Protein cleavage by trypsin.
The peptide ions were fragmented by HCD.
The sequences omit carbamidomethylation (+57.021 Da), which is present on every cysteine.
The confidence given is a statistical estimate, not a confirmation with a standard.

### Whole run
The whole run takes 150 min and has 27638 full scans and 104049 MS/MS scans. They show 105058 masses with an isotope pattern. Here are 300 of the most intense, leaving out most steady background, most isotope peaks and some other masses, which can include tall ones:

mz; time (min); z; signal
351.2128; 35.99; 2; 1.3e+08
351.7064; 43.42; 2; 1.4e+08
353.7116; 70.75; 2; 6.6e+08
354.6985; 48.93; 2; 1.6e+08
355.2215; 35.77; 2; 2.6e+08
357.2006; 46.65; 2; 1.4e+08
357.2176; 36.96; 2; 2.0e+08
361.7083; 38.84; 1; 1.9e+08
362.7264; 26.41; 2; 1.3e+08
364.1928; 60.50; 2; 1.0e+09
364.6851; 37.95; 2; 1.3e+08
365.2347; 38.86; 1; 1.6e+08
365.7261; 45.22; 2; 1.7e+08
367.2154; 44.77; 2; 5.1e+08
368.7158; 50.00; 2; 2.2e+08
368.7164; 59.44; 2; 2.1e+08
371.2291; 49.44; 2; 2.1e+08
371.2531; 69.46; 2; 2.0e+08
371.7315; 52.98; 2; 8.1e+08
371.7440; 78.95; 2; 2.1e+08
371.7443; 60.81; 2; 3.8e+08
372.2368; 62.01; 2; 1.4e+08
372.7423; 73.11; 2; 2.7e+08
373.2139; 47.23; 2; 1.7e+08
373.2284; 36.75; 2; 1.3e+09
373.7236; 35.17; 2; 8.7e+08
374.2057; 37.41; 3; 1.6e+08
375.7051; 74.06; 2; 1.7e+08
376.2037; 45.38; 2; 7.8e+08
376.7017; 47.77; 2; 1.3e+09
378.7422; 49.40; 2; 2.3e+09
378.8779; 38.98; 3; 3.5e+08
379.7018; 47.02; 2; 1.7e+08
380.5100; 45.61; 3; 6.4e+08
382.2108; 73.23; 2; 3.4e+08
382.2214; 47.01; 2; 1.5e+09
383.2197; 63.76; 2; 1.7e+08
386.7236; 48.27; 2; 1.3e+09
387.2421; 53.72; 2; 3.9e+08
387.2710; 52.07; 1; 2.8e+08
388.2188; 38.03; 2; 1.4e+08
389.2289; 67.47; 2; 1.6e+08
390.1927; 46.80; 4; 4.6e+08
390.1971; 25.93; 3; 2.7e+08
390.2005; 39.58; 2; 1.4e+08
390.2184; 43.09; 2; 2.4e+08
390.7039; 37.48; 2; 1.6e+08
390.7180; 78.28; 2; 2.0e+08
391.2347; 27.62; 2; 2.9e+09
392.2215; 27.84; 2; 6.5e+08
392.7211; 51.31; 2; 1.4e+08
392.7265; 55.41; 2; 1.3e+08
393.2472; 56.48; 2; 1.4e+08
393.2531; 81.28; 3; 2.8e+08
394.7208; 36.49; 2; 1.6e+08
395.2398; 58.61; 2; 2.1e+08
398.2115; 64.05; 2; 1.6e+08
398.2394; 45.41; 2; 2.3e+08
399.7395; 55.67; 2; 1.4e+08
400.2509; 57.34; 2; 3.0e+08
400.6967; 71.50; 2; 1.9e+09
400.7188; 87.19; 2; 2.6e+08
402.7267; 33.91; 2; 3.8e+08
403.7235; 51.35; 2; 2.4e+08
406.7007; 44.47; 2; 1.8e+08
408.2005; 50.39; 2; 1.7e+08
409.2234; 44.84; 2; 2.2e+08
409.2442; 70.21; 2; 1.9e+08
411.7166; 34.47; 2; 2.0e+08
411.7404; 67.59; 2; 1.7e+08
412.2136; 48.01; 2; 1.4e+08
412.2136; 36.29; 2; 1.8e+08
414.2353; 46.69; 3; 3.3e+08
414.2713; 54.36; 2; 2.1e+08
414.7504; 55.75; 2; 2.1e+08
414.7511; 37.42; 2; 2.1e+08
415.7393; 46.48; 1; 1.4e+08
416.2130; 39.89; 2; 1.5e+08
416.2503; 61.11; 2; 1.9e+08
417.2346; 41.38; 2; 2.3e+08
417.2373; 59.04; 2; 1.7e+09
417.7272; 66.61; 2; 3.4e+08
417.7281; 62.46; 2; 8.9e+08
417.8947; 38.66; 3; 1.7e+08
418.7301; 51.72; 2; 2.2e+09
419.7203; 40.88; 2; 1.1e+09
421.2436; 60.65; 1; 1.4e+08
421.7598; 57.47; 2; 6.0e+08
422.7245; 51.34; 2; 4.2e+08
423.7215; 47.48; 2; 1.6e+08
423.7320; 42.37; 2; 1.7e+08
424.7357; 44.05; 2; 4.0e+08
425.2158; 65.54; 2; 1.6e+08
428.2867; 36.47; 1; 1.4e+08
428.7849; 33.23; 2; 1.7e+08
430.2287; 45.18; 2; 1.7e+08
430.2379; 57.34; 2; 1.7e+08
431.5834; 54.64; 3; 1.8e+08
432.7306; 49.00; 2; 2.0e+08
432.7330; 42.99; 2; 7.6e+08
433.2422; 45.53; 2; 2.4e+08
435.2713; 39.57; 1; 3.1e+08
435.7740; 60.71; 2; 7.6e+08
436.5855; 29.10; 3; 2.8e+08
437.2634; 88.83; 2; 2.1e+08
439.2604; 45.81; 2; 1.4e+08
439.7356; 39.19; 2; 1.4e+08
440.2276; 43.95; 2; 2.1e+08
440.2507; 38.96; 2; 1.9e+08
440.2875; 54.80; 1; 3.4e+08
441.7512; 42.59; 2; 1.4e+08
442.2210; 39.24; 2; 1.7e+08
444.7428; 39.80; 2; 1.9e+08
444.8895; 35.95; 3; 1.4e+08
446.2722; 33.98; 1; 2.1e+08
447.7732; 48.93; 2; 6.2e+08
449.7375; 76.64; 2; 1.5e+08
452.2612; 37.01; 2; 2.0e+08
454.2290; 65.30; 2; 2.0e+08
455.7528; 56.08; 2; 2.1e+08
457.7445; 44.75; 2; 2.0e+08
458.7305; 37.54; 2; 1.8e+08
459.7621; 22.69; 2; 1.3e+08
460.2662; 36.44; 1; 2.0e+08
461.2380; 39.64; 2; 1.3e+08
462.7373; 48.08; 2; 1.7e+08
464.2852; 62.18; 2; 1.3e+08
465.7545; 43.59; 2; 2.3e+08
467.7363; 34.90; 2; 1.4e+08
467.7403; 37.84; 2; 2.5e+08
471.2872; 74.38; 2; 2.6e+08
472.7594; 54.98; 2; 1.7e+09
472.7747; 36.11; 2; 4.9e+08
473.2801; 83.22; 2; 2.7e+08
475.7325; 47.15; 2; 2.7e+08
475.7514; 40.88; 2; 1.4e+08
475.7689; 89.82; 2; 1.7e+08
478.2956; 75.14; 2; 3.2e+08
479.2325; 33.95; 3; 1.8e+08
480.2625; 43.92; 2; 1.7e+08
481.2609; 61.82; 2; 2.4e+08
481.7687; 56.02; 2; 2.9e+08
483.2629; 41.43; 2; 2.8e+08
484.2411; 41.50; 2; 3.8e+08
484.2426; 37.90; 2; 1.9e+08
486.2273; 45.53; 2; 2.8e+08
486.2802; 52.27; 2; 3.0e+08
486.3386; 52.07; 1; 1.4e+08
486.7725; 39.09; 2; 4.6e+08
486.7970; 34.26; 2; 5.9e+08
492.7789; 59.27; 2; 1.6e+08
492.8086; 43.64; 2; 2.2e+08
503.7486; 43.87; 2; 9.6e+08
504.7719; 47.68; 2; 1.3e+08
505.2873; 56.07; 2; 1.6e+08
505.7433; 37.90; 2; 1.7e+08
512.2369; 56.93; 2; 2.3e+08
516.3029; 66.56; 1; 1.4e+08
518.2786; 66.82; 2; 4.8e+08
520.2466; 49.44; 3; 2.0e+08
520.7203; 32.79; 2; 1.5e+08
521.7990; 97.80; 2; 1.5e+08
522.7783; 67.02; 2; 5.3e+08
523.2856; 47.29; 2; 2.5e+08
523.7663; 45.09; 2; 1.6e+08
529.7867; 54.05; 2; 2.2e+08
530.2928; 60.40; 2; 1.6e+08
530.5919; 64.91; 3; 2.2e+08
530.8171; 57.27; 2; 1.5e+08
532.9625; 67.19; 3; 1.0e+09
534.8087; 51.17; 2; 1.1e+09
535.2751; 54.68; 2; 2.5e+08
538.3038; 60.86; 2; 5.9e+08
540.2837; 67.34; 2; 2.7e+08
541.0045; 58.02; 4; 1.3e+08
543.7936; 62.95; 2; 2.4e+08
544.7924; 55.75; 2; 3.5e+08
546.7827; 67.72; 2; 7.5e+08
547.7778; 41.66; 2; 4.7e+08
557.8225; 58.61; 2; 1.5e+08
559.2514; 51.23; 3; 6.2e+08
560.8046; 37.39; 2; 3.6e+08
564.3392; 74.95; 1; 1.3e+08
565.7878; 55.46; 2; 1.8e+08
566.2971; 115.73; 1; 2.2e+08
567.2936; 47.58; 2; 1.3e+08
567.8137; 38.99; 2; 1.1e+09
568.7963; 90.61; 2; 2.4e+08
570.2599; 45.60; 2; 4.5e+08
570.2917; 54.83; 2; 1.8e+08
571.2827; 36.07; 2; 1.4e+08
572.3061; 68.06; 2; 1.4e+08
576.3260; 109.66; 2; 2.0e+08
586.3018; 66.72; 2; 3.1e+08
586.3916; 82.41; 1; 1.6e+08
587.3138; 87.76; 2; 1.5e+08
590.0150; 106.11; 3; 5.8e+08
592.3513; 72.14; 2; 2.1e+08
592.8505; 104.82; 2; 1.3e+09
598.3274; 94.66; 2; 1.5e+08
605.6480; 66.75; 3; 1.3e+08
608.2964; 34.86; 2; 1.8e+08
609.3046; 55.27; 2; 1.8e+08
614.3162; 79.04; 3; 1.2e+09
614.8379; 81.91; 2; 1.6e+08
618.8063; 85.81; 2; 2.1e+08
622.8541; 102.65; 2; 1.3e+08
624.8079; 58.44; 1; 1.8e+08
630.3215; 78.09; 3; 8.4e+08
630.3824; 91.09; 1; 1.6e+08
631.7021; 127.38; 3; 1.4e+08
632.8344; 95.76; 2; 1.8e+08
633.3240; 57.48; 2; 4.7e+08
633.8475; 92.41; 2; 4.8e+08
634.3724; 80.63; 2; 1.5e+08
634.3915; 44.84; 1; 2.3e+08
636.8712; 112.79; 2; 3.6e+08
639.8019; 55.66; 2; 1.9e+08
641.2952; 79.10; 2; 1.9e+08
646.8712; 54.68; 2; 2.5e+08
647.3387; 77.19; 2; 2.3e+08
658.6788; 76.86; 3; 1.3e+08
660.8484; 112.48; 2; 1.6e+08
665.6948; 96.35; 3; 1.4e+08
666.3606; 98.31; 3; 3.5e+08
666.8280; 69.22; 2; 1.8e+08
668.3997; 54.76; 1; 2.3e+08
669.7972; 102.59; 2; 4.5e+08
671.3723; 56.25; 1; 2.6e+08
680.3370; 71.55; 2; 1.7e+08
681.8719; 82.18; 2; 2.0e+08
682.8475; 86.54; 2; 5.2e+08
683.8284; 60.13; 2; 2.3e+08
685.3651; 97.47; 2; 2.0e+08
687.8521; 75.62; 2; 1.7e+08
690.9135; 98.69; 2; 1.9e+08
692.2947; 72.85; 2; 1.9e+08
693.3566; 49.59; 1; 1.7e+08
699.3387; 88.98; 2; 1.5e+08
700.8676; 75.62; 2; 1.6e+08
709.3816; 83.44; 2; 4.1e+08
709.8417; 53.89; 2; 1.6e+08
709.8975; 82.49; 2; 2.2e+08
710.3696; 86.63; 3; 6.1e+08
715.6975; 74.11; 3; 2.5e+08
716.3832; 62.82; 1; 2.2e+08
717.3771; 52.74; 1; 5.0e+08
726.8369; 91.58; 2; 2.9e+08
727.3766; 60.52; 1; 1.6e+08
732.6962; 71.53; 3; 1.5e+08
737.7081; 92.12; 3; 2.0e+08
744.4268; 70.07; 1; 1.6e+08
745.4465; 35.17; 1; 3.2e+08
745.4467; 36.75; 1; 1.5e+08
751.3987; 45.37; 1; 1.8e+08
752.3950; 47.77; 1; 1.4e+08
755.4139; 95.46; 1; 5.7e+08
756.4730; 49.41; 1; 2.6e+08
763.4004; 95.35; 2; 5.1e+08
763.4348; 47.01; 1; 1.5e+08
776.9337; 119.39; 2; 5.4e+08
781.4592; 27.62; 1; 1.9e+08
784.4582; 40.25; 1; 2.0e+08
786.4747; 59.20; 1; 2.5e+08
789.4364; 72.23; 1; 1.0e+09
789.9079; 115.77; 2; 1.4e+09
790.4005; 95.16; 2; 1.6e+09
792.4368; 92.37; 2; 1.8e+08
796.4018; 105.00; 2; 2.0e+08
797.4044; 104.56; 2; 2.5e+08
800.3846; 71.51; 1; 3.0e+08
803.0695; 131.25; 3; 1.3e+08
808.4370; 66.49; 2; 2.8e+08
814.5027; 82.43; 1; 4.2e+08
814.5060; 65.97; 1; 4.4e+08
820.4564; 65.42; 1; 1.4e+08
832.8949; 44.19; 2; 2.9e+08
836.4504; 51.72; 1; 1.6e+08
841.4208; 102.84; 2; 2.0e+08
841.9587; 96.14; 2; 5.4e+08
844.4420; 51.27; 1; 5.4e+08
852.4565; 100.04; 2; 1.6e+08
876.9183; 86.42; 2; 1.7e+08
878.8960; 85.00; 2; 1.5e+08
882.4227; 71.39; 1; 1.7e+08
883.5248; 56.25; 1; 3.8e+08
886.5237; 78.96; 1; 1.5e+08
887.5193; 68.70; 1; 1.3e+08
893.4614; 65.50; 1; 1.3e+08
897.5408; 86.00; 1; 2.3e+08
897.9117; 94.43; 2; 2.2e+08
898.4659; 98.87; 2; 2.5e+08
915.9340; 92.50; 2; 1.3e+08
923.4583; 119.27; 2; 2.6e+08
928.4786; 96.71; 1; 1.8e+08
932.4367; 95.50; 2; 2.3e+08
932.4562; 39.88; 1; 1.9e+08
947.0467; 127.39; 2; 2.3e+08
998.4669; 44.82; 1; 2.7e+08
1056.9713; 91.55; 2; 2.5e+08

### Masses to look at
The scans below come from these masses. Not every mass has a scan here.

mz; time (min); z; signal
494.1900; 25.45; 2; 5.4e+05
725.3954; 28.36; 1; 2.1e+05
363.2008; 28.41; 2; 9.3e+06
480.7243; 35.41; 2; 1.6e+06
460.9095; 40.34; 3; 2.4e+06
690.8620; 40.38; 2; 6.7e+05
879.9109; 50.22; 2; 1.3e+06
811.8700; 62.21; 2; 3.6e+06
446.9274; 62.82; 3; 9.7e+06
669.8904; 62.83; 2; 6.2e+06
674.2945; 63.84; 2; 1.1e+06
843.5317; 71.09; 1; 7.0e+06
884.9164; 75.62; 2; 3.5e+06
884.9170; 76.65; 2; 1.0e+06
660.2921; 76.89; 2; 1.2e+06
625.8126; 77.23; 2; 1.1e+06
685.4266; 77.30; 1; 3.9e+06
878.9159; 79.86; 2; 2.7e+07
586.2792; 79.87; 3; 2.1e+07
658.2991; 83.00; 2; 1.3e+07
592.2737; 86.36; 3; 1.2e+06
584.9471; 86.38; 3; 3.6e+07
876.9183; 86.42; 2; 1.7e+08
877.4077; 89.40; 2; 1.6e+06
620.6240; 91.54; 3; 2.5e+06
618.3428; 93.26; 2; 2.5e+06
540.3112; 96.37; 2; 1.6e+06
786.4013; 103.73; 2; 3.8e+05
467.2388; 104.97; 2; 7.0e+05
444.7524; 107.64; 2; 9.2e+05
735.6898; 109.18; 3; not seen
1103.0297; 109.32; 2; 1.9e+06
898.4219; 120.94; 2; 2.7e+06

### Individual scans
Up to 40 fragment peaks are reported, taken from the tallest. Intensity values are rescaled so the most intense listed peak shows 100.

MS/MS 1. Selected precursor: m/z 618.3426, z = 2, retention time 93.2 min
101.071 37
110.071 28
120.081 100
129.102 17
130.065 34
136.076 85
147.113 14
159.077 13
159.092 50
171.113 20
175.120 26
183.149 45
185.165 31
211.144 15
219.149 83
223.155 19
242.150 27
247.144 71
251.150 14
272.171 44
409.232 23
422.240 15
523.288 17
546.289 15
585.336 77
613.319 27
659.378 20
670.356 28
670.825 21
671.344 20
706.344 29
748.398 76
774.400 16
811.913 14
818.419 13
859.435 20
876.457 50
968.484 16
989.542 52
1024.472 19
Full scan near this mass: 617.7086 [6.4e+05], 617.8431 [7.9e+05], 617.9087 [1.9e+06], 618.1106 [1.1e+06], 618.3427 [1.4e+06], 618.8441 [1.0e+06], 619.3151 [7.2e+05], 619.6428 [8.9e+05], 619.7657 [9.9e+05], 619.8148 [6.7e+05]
What each peak is:
  175.120 y1
  585.336 y5
  876.457 y7
  989.542 y8
  247.144 b2
  748.398 b6
  859.435 b7-H2O
  219.149 a2
  242.150 internal LQ
  101.071 imm Q
  120.081 imm F
  136.076 imm Y
What it could be:
1. VFLQYPEALR	99%

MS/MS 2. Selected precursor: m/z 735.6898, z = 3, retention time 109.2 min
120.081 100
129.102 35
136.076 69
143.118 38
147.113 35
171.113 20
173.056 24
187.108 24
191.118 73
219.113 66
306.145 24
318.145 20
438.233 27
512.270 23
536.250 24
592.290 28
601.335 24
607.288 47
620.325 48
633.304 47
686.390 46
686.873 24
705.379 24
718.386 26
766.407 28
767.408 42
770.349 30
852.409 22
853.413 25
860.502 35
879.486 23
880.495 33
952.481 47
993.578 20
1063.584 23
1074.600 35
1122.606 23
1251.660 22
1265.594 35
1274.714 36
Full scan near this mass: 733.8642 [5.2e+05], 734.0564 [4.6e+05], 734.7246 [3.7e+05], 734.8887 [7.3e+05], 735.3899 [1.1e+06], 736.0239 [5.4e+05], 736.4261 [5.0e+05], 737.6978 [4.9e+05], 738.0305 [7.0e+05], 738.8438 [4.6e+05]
What each peak is:
  147.113 y1
  620.325 y6
  952.481 y9
  1265.594 y12
  633.304 y12++
  171.113 b2
  129.102 y1-H2O
  143.118 a2
  306.145 internal AAY
  318.145 internal PGY
  536.250 internal PGYFA
  607.288 internal PGYFAA
  120.081 imm F
  136.076 imm Y
What it could be:
1. AVPGYFAAYPSEGFQGLDSTK	90%

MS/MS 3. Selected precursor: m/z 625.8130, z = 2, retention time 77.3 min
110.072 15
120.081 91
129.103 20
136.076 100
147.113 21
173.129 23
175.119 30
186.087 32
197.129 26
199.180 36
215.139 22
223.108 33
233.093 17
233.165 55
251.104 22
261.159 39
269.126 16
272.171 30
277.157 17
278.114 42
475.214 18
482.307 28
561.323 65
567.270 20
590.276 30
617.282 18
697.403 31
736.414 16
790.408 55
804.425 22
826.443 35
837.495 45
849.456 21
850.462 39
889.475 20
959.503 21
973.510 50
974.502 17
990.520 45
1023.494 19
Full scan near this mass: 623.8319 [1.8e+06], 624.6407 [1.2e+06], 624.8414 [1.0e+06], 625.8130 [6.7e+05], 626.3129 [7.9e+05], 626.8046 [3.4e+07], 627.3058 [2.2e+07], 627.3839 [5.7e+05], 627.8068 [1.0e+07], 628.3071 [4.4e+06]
What each peak is:
  175.119 y1
  272.171 y2
  482.307 y4
  697.403 y6
  826.443 y7
  973.510 y8
  278.114 b2
  120.081 imm F
  136.076 imm Y
What it could be:
1. YNFENTPIPR	99%

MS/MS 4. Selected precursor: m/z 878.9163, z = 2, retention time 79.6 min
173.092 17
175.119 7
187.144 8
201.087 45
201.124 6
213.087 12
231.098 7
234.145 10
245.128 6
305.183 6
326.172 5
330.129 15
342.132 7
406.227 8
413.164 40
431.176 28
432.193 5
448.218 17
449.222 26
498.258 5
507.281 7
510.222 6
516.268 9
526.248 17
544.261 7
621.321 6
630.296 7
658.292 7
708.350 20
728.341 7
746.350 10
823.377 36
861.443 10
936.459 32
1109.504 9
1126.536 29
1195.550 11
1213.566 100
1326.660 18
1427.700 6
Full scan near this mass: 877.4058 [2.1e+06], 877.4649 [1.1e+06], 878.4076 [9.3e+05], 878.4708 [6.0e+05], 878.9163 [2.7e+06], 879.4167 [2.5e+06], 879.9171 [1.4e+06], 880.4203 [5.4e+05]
What each peak is:
  234.145 y2
  305.183 y3
  406.227 y4
  507.281 y5
  621.321 y6
  708.350 y7
  823.377 y8
  936.459 y9
  1126.536 y10
  1213.566 y11
  1326.660 y12
  1427.700 y13
  201.087 b2
  330.129 b3
  431.176 b4
  544.261 b5
  1109.504 y10-NH3
  1195.550 y11-H2O
  413.164 b4-H2O
  526.248 b5-H2O
  173.092 a2
  516.268 a5
  201.124 internal IS
  213.087 internal ET-H2O
  231.098 internal ET
What it could be:
1. AEETISW[+3.9949]LDSNTTASK	90%

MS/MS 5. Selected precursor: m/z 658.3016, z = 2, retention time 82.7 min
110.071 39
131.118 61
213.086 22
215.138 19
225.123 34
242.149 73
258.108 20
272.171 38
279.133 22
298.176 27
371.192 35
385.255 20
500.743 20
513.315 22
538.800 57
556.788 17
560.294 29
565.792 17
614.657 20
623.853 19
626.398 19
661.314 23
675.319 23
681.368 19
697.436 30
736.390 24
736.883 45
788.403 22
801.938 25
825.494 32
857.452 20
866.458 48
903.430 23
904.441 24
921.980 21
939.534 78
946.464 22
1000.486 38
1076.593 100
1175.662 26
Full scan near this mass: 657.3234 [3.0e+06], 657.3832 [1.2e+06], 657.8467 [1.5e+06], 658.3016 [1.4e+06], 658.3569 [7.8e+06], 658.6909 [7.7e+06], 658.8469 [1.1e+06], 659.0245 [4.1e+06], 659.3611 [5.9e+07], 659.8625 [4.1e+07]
What each peak is:
  560.294 y5
  675.319 y6
  788.403 y7
  903.430 y8
  1000.486 y9
  500.743 y9++
  904.441 y8 13C
What it could be:
1. EDAPDLDWGAAR	90%

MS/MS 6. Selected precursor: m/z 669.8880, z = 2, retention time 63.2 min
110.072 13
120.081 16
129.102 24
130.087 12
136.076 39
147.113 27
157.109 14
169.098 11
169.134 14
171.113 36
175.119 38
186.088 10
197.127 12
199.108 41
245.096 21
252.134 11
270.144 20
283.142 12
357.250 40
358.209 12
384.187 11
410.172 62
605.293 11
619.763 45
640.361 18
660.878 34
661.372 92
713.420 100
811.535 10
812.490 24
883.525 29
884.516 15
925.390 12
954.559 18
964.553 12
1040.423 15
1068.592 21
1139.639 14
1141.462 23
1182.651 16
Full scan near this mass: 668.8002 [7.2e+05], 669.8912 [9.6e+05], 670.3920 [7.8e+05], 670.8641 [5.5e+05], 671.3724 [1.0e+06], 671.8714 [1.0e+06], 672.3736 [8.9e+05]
What each peak is:
  175.119 y1
  811.535 y7
  1182.651 y10
  964.553 b8
  157.109 y1-H2O
  358.209 y3-NH3
  954.559 y8-NH3
  1068.592 y9-NH3
  660.878 p-H2O++
  661.372 p-NH3++
What it could be:
1. RPNCPIILVTR	75%

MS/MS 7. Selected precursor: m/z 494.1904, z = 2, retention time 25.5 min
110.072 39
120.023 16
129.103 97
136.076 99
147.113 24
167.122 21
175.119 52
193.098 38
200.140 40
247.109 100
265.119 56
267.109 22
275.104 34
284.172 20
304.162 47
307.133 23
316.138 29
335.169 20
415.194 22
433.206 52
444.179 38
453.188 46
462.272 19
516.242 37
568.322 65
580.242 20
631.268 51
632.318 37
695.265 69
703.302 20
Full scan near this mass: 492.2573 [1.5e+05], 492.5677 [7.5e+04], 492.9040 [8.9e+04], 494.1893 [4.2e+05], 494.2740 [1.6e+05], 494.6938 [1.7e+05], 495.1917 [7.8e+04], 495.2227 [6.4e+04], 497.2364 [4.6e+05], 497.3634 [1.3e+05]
What each peak is:
  175.119 y1
  304.162 y2
  433.206 y3
  580.242 y4
  695.265 y5
  415.194 y3-H2O
  516.242 y4-CH4SO
  631.268 y5-CH4SO
  275.104 b2-H2O
  265.119 a2
  136.076 imm Y
What it could be:
1. EYDM[+15.9949]EER	99%

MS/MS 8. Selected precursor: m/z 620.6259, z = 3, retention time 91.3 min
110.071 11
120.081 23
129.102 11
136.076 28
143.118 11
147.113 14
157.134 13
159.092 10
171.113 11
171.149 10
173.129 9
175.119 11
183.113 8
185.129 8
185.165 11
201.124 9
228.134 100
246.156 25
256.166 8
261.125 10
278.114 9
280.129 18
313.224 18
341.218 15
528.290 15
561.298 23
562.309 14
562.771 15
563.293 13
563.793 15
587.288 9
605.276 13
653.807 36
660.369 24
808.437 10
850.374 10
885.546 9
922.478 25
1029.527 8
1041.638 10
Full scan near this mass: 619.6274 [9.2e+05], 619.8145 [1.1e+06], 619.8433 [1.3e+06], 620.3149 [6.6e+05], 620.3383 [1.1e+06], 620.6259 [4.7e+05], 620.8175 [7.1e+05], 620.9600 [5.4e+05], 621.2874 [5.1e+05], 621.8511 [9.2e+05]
What each peak is:
  605.276 y10++
  653.807 y11++
  228.134 b2
  110.071 imm H
  120.081 imm F
  136.076 imm Y
What it could be:
1. LNYYPPFVLHESHED	60%

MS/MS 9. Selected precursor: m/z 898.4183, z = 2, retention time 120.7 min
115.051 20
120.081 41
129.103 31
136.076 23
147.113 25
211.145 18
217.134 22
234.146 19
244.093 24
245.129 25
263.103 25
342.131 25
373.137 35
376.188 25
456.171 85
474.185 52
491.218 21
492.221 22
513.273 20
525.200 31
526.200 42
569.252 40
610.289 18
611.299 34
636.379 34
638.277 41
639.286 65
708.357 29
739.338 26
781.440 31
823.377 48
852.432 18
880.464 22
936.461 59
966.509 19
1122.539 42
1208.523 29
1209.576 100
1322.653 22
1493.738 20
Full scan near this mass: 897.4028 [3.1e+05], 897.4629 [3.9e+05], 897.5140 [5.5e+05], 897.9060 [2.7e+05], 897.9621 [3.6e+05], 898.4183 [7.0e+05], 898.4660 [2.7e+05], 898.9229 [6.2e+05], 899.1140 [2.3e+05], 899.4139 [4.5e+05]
Against scan 4, the neutral mass is about 39.00 Da heavier. Shared peaks include that scan's y2, y7, y8 and y9.
What each peak is:
  147.113 y1
  234.146 y2
  708.357 y7
  823.377 y8
  936.461 y9
  1122.539 y10
  1209.576 y11
  1322.653 y12
  115.051 b1
  244.093 b2
  373.137 b3
  474.185 b4
  129.103 y1-H2O
  456.171 b4-H2O
  569.252 b5-H2O
What it could be:
1. [+43.0058]-AEETISWLDSNTTASK	90%

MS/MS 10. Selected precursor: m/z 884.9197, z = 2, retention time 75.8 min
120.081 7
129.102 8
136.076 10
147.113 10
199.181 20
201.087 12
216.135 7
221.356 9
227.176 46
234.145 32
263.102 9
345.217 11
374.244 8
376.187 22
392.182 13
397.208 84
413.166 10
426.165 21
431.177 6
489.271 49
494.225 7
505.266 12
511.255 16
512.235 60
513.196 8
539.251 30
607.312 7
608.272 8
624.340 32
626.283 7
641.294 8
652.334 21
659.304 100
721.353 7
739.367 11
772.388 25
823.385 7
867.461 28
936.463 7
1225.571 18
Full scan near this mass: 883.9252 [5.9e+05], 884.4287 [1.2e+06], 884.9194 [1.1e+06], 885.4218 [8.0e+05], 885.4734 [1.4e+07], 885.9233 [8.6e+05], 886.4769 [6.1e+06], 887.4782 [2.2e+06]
What each peak is:
  147.113 y1
  234.145 y2
  823.385 y8
  936.463 y9
  1225.571 y11
  201.087 b2
  431.177 b4
  129.102 y1-H2O
  216.135 y2-H2O
  489.271 y5-H2O
  413.166 b4-H2O
What it could be:
1. AEETISW[+15.9949]LDSNTTASK	40%

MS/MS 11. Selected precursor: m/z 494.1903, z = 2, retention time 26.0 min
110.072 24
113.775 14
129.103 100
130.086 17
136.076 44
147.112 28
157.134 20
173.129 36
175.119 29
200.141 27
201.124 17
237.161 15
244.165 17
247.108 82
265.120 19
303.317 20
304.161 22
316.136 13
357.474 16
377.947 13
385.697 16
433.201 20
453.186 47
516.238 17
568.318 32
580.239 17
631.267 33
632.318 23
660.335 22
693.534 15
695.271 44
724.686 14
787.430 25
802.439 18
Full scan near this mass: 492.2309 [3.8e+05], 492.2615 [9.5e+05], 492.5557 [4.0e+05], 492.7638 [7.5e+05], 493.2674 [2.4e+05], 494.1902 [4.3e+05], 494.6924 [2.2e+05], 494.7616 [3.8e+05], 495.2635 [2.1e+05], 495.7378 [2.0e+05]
Same precursor as scan 7. The peaks in common include scan 7's y1, y2, y3, y4 and y5.
What each peak is:
  175.119 y1
  304.161 y2
  433.201 y3
  580.239 y4
  695.271 y5
  516.238 y4-CH4SO
  631.267 y5-CH4SO
  265.120 a2
  136.076 imm Y
What it could be:
1. EYDM[+15.9949]EER	90%

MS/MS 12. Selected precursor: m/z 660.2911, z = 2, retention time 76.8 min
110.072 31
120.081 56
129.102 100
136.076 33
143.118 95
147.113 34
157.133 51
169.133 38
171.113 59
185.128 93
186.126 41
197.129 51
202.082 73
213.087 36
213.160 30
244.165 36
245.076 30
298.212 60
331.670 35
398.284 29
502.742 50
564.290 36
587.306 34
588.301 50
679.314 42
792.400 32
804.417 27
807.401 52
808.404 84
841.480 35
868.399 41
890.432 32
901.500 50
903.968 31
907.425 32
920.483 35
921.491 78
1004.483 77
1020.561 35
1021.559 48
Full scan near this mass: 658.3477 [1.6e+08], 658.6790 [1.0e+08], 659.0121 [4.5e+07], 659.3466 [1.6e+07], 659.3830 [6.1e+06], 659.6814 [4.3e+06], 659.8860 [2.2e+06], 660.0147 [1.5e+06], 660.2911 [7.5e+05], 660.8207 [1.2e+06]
Compared with scan 5, the neutral mass is about 3.98 Da heavier. Moved by the same mass, divided by the ion's charge: that scan's y6 to 679.314, y7 to 792.400, y8 to 907.425, y9 to 1004.483, y9++ to 502.742.
What each peak is:
  564.290 y5
  679.314 y6
  792.400 y7
  907.425 y8
  1004.483 y9
  502.742 y9++
  245.076 b2
What it could be:
1. EDAPDLDW[+3.9949]GAAR	85%

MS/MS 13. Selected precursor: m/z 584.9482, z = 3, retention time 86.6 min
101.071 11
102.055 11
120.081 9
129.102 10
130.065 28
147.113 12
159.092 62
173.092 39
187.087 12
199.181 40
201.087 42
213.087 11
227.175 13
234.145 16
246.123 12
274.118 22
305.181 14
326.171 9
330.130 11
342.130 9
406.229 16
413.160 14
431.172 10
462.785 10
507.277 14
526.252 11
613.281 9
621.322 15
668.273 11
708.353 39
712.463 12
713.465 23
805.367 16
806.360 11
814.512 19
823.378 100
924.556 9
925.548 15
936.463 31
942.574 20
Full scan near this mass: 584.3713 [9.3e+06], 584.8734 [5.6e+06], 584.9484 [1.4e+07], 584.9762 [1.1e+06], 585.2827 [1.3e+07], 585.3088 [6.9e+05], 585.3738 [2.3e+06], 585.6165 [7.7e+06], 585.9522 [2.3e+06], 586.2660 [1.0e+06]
Against scan 4, this peptide measures about 4.00 Da lighter. Shared peaks include that scan's y2, y3, y4, y5, y6, y7, y8 and y9.
What each peak is:
  147.113 y1
  234.145 y2
  305.181 y3
  406.229 y4
  507.277 y5
  621.322 y6
  708.353 y7
  823.378 y8
  936.463 y9
  201.087 b2
  330.130 b3
  129.102 y1-H2O
  805.367 y8-H2O
  806.360 y8-NH3
  526.252 b5-H2O
  613.281 b6-H2O
  173.092 a2
  246.123 internal SW-CO
  274.118 internal SW
  102.055 imm E
  159.092 imm W
What it could be:
1. AEETISWLDSNTTASK	99%

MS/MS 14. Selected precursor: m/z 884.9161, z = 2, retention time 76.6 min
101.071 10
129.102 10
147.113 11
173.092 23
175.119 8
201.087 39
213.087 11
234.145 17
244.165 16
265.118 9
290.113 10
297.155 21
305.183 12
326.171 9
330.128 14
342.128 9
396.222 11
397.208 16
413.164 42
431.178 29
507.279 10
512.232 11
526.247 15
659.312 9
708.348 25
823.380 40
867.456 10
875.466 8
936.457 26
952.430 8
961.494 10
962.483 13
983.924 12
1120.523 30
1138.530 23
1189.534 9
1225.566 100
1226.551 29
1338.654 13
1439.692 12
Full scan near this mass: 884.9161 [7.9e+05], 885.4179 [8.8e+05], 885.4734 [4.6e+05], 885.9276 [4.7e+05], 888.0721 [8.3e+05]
Relative to scan 13, the neutral mass is about 15.99 Da heavier. Recurring here: that scan's b3, y1, y2, y3, y5, y7, y8 and y9.
What each peak is:
  147.113 y1
  234.145 y2
  305.183 y3
  507.279 y5
  708.348 y7
  823.380 y8
  936.457 y9
  1138.530 y10
  1225.566 y11
  1338.654 y12
  1439.692 y13
  201.087 b2
  330.128 b3
  431.178 b4
  129.102 y1-H2O
  1120.523 y10-H2O
  413.164 b4-H2O
  526.247 b5-H2O
  173.092 a2
  290.113 internal SW[+15.9949]
What it could be:
1. AEETISW[+15.9949]LDSNTTASK	90%

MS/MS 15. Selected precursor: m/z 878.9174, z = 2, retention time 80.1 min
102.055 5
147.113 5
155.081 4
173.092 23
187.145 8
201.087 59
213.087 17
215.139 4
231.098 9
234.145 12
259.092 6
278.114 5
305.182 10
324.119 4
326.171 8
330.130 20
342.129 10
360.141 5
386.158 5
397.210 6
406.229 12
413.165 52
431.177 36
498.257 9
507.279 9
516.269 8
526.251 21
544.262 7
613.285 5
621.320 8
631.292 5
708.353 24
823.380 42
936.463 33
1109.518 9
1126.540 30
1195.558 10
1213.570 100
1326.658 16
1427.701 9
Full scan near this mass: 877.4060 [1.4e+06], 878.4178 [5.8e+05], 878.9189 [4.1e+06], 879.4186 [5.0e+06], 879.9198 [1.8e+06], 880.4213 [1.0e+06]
The same precursor as scan 4. Shared peaks include that scan's y6, y7, y8, y9, y10, y11, y12 and y13.
What each peak is:
  147.113 y1
  234.145 y2
  305.182 y3
  406.229 y4
  507.279 y5
  621.320 y6
  708.353 y7
  823.380 y8
  936.463 y9
  1126.540 y10
  1213.570 y11
  1326.658 y12
  1427.701 y13
  201.087 b2
  330.130 b3
  431.177 b4
  544.262 b5
  631.292 b6
  1109.518 y10-NH3
  1195.558 y11-H2O
  413.165 b4-H2O
  526.251 b5-H2O
  613.285 b6-H2O
  173.092 a2
  516.269 a5
  187.145 internal TI-CO
  213.087 internal ET-H2O
  215.139 internal TI
  231.098 internal ET
  259.092 internal EE
  278.114 internal SW[+3.9949]
  342.129 internal EET-H2O
  360.141 internal EET
  102.055 imm E
What it could be:
1. AEETISW[+3.9949]LDSNTTASK	90%

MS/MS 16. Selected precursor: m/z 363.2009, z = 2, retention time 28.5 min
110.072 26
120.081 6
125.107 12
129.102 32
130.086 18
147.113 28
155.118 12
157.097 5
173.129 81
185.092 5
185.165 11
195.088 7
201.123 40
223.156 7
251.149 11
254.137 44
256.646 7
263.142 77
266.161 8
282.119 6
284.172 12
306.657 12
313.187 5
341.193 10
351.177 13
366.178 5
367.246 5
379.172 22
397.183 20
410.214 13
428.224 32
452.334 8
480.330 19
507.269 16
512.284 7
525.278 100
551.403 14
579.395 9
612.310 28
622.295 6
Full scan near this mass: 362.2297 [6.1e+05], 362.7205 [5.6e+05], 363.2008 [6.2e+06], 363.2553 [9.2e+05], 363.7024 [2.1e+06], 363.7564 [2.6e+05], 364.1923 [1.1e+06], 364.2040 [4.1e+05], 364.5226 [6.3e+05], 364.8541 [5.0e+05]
What each peak is:
  147.113 y1
  284.172 y2
  341.193 y3
  428.224 y4
  525.278 y5
  263.142 y5++
  612.310 y6
  306.657 y6++
  201.123 b2
  129.102 y1-H2O
  130.086 y1-NH3
  266.161 y2-H2O
  410.214 y4-H2O
  507.269 y5-H2O
  254.137 y5-H2O++
  173.129 a2
  157.097 internal SP-CO
  185.092 internal SP
  195.088 internal GH
  282.119 internal SGH
  379.172 internal PSGH
  110.072 imm H
What it could be:
1. LSPSGHK	99%

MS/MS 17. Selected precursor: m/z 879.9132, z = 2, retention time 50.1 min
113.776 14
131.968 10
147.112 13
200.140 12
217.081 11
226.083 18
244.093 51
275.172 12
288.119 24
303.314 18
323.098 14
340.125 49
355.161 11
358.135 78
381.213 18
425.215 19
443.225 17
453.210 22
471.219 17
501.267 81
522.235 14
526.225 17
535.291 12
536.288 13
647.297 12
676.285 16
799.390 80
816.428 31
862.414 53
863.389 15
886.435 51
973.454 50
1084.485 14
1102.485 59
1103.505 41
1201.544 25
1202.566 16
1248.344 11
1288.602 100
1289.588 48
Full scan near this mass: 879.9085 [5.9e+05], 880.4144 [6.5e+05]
What each peak is:
  147.112 y1
  275.172 y2
  501.267 y4
  799.390 y7
  886.435 y8
  973.454 y9
  1102.485 y10
  1288.602 y12
  244.093 b2
  358.135 b3
  471.219 b4
  1084.485 y10-H2O
  226.083 b2-H2O
  340.125 b3-H2O
  453.210 b4-H2O
  443.225 a4
  217.081 internal ES
  355.161 internal PEQ
What it could be:
1. ENNISVESSPSNPEQK	99%

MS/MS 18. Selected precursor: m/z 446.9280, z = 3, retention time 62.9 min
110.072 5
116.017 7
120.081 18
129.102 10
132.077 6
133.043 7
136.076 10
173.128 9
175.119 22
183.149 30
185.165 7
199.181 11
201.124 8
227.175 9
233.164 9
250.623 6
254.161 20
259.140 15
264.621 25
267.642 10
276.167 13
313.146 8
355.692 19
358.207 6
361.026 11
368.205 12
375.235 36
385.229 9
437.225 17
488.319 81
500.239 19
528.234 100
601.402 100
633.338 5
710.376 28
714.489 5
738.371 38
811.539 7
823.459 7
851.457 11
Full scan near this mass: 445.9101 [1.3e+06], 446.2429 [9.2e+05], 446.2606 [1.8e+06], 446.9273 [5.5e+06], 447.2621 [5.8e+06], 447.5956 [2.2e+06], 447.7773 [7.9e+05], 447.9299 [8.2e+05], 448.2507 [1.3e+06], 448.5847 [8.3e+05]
What each peak is:
  175.119 y1
  276.167 y2
  375.235 y3
  488.319 y4
  601.402 y5
  714.489 y6
  811.539 y7
  254.161 b2
  368.205 b3
  528.234 b4
  264.621 b4++
  313.146 b5++
  738.371 b6
  851.457 b7
  259.140 y2-NH3
  358.207 y3-NH3
  500.239 a4
  710.376 a6
  823.459 a7
  173.128 internal VT-CO
  199.181 internal II-CO
  201.124 internal VT
  227.175 internal II
  133.043 imm C(cam)
What it could be:
1. RPNCPIILVTR	99%

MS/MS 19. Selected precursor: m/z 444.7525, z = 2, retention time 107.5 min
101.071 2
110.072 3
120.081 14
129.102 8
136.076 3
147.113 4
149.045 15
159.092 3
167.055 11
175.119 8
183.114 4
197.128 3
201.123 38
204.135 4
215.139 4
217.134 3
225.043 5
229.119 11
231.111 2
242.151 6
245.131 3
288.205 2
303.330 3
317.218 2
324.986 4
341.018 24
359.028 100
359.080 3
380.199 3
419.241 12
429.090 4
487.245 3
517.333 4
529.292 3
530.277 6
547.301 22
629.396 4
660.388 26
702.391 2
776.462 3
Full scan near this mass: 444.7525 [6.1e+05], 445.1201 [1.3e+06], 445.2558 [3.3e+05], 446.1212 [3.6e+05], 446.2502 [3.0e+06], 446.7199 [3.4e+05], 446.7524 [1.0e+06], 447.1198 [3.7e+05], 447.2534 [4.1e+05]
What each peak is:
  175.119 y1
  288.205 y2
  419.241 y3
  547.301 y4
  660.388 y5
  229.119 b2
  529.292 y4-H2O
  530.277 y4-NH3
  201.123 a2
  101.071 imm Q
What it could be:
1. DLLQMLR	98%

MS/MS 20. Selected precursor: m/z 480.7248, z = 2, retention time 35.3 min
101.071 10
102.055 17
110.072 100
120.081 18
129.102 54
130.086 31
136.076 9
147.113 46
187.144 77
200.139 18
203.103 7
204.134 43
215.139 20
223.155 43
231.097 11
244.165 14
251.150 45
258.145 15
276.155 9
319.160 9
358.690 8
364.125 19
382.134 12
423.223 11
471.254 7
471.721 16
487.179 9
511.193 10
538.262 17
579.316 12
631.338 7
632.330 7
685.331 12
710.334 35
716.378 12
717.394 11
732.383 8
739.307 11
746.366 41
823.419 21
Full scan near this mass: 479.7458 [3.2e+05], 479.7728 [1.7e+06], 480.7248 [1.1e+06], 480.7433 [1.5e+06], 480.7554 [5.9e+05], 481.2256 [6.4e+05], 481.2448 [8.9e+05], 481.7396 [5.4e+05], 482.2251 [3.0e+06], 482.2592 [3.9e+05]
What each peak is:
  147.113 y1
  204.134 y2
  319.160 y3
  579.316 y5
  716.378 y6
  358.690 y6++
  382.134 b3
  129.102 y1-H2O
  130.086 y1-NH3
  364.125 b3-H2O
  511.193 b4-H2O
  739.307 b6-H2O
  102.055 a1
  471.721 p-H2O++
  110.072 imm H
  120.081 imm F
What it could be:
1. EDHFIDGK	99%
Likely co-fragmented peptide: HLTGEFEK (2+, m/z 480.74): b2 251.150, y2 276.155, y3 423.223, b5 538.262, b6 685.331, y6 710.334, y7 823.419

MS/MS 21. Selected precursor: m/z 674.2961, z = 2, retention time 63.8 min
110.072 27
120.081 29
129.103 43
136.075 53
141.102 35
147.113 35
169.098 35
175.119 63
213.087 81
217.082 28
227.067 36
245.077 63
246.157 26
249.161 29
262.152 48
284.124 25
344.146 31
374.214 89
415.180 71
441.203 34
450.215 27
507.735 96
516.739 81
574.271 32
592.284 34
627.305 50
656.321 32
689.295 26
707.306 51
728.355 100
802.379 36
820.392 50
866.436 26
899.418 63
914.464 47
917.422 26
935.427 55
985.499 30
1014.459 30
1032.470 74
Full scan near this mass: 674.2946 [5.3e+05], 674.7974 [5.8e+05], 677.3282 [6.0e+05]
Relative to scan 5, the neutral mass is about 31.99 Da heavier. Shifted by that mass: that scan's y5 to 592.284, y6 to 707.306, y7 to 820.392, y8 to 935.427, y9 to 1032.470.
What each peak is:
  175.119 y1
  246.157 y2
  374.214 y4
  592.284 y5
  707.306 y6
  820.392 y7
  935.427 y8
  1032.470 y9
  516.739 y9++
  245.077 b2
  689.295 y6-H2O
  802.379 y7-H2O
  917.422 y8-H2O
  1014.459 y9-H2O
  507.735 y9-H2O++
  227.067 b2-H2O
  217.082 a2
  141.102 internal AP-CO
  169.098 internal AP
  213.087 internal PD
  284.124 internal DAP
  344.146 internal DLD
What it could be:
1. EDAPDLDW[+31.9898]GAAR	90%

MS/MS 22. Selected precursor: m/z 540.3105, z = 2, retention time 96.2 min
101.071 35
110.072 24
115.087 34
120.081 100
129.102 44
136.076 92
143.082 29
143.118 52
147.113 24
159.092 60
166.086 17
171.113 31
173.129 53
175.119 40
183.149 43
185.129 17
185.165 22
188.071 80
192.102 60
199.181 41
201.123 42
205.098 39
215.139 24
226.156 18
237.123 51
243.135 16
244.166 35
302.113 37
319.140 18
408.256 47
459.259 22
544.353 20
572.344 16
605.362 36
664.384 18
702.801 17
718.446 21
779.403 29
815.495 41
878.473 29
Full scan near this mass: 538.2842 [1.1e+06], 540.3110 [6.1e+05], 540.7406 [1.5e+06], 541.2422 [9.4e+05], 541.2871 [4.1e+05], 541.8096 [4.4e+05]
What each peak is:
  147.113 y1
  244.166 y2
  605.362 y5
  718.446 y6
  815.495 y7
  408.256 y7++
  129.102 y1-H2O
  226.156 y2-H2O
  237.123 a2
  459.259 internal PLTF
  572.344 internal PLTFL
  120.081 imm F
  136.076 imm Y
What it could be:
1. YTPLTFLPK	98%

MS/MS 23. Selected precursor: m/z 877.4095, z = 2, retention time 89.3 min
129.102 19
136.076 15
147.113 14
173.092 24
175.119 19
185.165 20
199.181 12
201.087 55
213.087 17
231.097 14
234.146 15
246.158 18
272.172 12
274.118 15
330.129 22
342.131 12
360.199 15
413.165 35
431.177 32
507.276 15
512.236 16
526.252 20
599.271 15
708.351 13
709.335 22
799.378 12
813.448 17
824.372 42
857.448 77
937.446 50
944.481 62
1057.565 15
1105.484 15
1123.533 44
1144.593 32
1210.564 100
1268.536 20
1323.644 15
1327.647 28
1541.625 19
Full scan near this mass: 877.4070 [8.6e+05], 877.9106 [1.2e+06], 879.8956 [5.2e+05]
Relative to scan 13, the neutral mass is about 0.98 Da heavier. Shared peaks include scan 13's b2, b3, y1, y2 and y5. Shifted by that mass: that scan's y7 to 709.335, y8 to 824.372, y9 to 937.446.
What each peak is:
  147.113 y1
  234.146 y2
  507.276 y5
  709.335 y7
  824.372 y8
  937.446 y9
  1123.533 y10
  1210.564 y11
  1323.644 y12
  201.087 b2
  330.129 b3
  431.177 b4
  129.102 y1-H2O
  413.165 b4-H2O
  526.252 b5-H2O
  173.092 a2
  213.087 internal ET-H2O
  231.097 internal ET
  274.118 internal SW
What it could be:
1. AEETISWLDSN[+0.9840]TTASK	95%

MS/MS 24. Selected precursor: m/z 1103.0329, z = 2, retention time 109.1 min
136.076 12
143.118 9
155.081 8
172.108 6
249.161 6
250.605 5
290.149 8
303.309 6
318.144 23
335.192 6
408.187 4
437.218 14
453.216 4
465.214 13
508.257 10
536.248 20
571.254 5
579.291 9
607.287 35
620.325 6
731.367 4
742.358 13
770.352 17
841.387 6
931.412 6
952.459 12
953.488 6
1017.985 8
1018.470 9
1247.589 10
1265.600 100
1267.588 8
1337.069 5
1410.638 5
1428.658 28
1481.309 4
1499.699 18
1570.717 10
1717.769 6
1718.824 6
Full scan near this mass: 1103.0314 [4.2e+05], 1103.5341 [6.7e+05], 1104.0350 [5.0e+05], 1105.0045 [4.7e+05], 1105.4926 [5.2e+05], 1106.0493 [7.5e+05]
The same neutral mass as scan 2, in a different charge state and at about the same time. The peaks in common include that scan's y6, y9 and y12.
What each peak is:
  335.192 y3
  620.325 y6
  952.459 y9
  1265.600 y12
  1428.658 y13
  1499.699 y14
  1570.717 y15
  1017.985 y19++
  731.367 y7-NH3
  1247.589 y12-H2O
  1410.638 y13-H2O
  143.118 a2
  155.081 internal PG
  290.149 internal FAA
  318.144 internal PGY
  453.216 internal YFAA
  465.214 internal PGYF
  536.248 internal PGYFA
  607.287 internal PGYFAA
  136.076 imm Y
What it could be:
1. AVPGYFAAYPSEGFQGLDSTK	90%

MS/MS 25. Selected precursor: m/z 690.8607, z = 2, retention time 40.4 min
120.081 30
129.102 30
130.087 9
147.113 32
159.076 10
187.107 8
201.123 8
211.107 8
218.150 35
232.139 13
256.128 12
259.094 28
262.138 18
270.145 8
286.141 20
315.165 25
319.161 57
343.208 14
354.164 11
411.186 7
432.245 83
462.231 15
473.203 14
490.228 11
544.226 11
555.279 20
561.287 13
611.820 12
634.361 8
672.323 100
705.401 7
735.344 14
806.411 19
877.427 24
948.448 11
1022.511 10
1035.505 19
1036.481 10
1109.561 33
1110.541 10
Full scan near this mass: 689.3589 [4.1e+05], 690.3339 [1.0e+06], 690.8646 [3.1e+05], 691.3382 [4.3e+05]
What each peak is:
  343.208 y3
  634.361 y5
  705.401 y6
  1022.511 y9
  1109.561 y10
  555.279 y10++
  611.820 y11++
  159.076 b2
What it could be:
1. SAISSETAYKPAR	90%

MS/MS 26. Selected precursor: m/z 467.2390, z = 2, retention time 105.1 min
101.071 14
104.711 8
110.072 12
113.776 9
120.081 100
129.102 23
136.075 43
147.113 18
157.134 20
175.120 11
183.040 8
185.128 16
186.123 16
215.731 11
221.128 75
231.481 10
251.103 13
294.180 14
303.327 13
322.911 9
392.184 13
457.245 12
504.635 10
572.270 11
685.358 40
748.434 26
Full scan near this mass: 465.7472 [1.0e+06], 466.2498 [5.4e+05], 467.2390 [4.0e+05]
What each peak is:
  147.113 y1
  294.180 y2
  457.245 y3
  572.270 y4
  685.358 y5
  129.102 y1-H2O
  221.128 a2
  392.184 internal LDY
  120.081 imm F
  136.075 imm Y
What it could be:
1. TFLDYFK	99%

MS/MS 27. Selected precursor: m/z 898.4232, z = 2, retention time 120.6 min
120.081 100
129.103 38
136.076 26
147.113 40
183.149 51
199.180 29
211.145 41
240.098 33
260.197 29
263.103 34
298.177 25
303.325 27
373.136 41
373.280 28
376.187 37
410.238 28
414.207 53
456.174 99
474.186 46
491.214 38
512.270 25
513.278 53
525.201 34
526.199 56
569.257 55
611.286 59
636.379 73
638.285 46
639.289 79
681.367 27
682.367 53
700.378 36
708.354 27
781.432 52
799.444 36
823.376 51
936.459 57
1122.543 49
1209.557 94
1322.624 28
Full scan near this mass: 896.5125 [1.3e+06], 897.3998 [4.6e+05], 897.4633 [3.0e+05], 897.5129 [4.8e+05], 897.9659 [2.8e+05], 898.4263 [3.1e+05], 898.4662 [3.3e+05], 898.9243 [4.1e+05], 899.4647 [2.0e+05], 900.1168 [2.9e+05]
The same precursor as scan 9 and at about the same time. Shared peaks include scan 9's b3, b4, y1, y7, y8, y9, y10 and y11.
What each peak is:
  147.113 y1
  708.354 y7
  823.376 y8
  936.459 y9
  1122.543 y10
  1209.557 y11
  373.136 b3
  474.186 b4
  129.103 y1-H2O
  456.174 b4-H2O
  569.257 b5-H2O
What it could be:
1. [+43.0058]-AEETISWLDSNTTASK	90%

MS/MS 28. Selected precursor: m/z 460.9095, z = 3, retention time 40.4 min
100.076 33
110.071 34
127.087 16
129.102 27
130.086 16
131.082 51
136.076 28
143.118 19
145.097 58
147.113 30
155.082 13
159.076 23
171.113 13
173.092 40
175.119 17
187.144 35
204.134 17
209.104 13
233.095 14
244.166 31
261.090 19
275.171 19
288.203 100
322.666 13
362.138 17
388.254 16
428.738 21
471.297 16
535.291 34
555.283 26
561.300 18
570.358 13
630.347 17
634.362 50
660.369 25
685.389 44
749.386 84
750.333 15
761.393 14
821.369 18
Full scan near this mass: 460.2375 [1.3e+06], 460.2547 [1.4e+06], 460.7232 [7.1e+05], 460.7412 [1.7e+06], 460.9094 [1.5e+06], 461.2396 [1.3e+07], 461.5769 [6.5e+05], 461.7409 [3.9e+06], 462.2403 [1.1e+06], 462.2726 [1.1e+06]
Same neutral mass as scan 25, at another charge and at about the same time. Recurring here: that scan's b2, y5 and y10++.
What each peak is:
  175.119 y1
  634.362 y5
  555.283 y10++
  159.076 b2
  131.082 a2
  244.166 a3
  136.076 imm Y
What it could be:
1. SAISSETAYKPAR	75%

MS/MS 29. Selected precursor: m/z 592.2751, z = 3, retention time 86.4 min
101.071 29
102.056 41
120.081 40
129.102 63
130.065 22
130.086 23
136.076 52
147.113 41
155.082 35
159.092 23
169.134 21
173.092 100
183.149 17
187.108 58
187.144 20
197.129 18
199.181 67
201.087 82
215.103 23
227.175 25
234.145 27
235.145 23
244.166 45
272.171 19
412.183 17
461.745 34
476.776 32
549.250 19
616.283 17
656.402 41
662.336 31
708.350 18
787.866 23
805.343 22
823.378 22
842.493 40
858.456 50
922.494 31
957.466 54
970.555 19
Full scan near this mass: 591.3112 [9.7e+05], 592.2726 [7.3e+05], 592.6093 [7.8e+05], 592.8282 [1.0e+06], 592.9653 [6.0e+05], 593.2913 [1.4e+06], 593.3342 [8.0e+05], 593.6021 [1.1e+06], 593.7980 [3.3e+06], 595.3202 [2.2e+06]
What each peak is:
  147.113 y1
  234.145 y2
  708.350 y7
  616.283 y11++
  787.866 y14++
  201.087 b2
  129.102 y1-H2O
  130.086 y1-NH3
  173.092 a2
  102.056 imm E
  159.092 imm W
What it could be:
1. AEETISWLDSNTTASK and a sodium ion in place of a proton (+21.982 Da), position not fixed by the fragments	40%

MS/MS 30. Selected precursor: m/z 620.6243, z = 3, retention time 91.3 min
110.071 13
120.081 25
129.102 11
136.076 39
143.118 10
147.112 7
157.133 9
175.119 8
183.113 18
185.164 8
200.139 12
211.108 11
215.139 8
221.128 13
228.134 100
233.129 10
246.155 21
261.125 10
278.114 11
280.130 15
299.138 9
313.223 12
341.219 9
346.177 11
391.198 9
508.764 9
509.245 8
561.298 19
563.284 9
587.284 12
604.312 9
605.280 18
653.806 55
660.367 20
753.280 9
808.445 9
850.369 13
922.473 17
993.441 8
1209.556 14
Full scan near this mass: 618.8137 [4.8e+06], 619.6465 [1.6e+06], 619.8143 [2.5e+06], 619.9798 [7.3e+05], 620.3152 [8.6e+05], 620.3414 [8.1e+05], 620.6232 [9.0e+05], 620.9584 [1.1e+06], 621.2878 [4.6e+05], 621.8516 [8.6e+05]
What each peak is:
  753.280 y6
  1209.556 y10
  605.280 y10++
  653.806 y11++
  228.134 b2
  391.198 b3
  211.108 b2-NH3
  200.139 a2
  233.129 internal YP-CO
  261.125 internal YP
  278.114 internal NY
  110.071 imm H
  120.081 imm F
  136.076 imm Y
What it could be:
1. LNYYPPFVLHESHED	90%

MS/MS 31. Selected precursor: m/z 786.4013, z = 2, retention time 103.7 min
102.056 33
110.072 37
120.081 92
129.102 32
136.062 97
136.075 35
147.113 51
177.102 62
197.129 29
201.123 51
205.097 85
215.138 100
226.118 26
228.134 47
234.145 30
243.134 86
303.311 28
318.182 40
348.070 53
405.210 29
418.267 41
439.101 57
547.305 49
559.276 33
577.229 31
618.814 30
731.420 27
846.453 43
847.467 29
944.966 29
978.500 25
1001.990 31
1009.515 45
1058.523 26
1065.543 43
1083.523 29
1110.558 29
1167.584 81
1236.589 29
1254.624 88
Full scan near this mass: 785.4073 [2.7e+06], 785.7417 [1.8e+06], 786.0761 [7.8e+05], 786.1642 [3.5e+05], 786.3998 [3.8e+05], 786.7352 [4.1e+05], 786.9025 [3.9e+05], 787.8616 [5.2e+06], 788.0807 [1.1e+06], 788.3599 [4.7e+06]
What each peak is:
  147.113 y1
  418.267 y4
  547.305 y5
  731.420 y7
  846.453 y8
  1009.515 y9
  1110.558 y10
  1167.584 y11
  1254.624 y12
  205.097 b2
  318.182 b3
  405.210 b4
  129.102 y1-H2O
  1236.589 y12-H2O
  618.814 y12-H2O++
  177.102 a2
  197.129 internal TI-H2O
  201.123 internal IS
  215.138 internal TI
  243.134 internal IE
  102.056 imm E
  120.081 imm F
  136.075 imm Y
What it could be:
1. GFISGTYDAIEGTIK	99%

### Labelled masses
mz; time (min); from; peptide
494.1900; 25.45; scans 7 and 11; EYDM[+15.9949]EER
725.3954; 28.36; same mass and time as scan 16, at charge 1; LSPSGHK
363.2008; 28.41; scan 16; LSPSGHK
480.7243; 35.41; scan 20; EDHFIDGK
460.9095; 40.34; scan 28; SAISSETAYKPAR (uncertain)
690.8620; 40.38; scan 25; SAISSETAYKPAR
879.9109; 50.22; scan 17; ENNISVESSPSNPEQK
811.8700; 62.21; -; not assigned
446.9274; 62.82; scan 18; RPNCPIILVTR
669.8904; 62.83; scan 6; RPNCPIILVTR (uncertain)
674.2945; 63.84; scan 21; EDAPDLDW[+31.9898]GAAR
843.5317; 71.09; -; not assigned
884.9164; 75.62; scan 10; AEETISW[+15.9949]LDSNTTASK (only a guess)
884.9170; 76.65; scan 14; AEETISW[+15.9949]LDSNTTASK
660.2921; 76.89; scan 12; EDAPDLDW[+3.9949]GAAR
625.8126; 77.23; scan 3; YNFENTPIPR
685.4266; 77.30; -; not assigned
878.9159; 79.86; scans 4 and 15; AEETISW[+3.9949]LDSNTTASK
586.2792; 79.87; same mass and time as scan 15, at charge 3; AEETISW[+3.9949]LDSNTTASK
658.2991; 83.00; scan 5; EDAPDLDWGAAR
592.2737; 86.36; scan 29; AEETISWLDSNTTASK and a sodium ion in place of a proton (+21.982 Da), position not fixed by the fragments (only a guess)
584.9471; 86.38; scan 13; AEETISWLDSNTTASK
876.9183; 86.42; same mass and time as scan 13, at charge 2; AEETISWLDSNTTASK
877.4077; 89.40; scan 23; AEETISWLDSN[+0.9840]TTASK
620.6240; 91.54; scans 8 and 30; LNYYPPFVLHESHED
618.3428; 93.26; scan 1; VFLQYPEALR
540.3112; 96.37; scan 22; YTPLTFLPK
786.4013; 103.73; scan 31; GFISGTYDAIEGTIK
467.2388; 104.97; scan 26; TFLDYFK
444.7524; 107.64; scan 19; DLLQMLR
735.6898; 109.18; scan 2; AVPGYFAAYPSEGFQGLDSTK
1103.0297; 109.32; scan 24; AVPGYFAAYPSEGFQGLDSTK
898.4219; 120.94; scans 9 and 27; [+43.0058]-AEETISWLDSNTTASK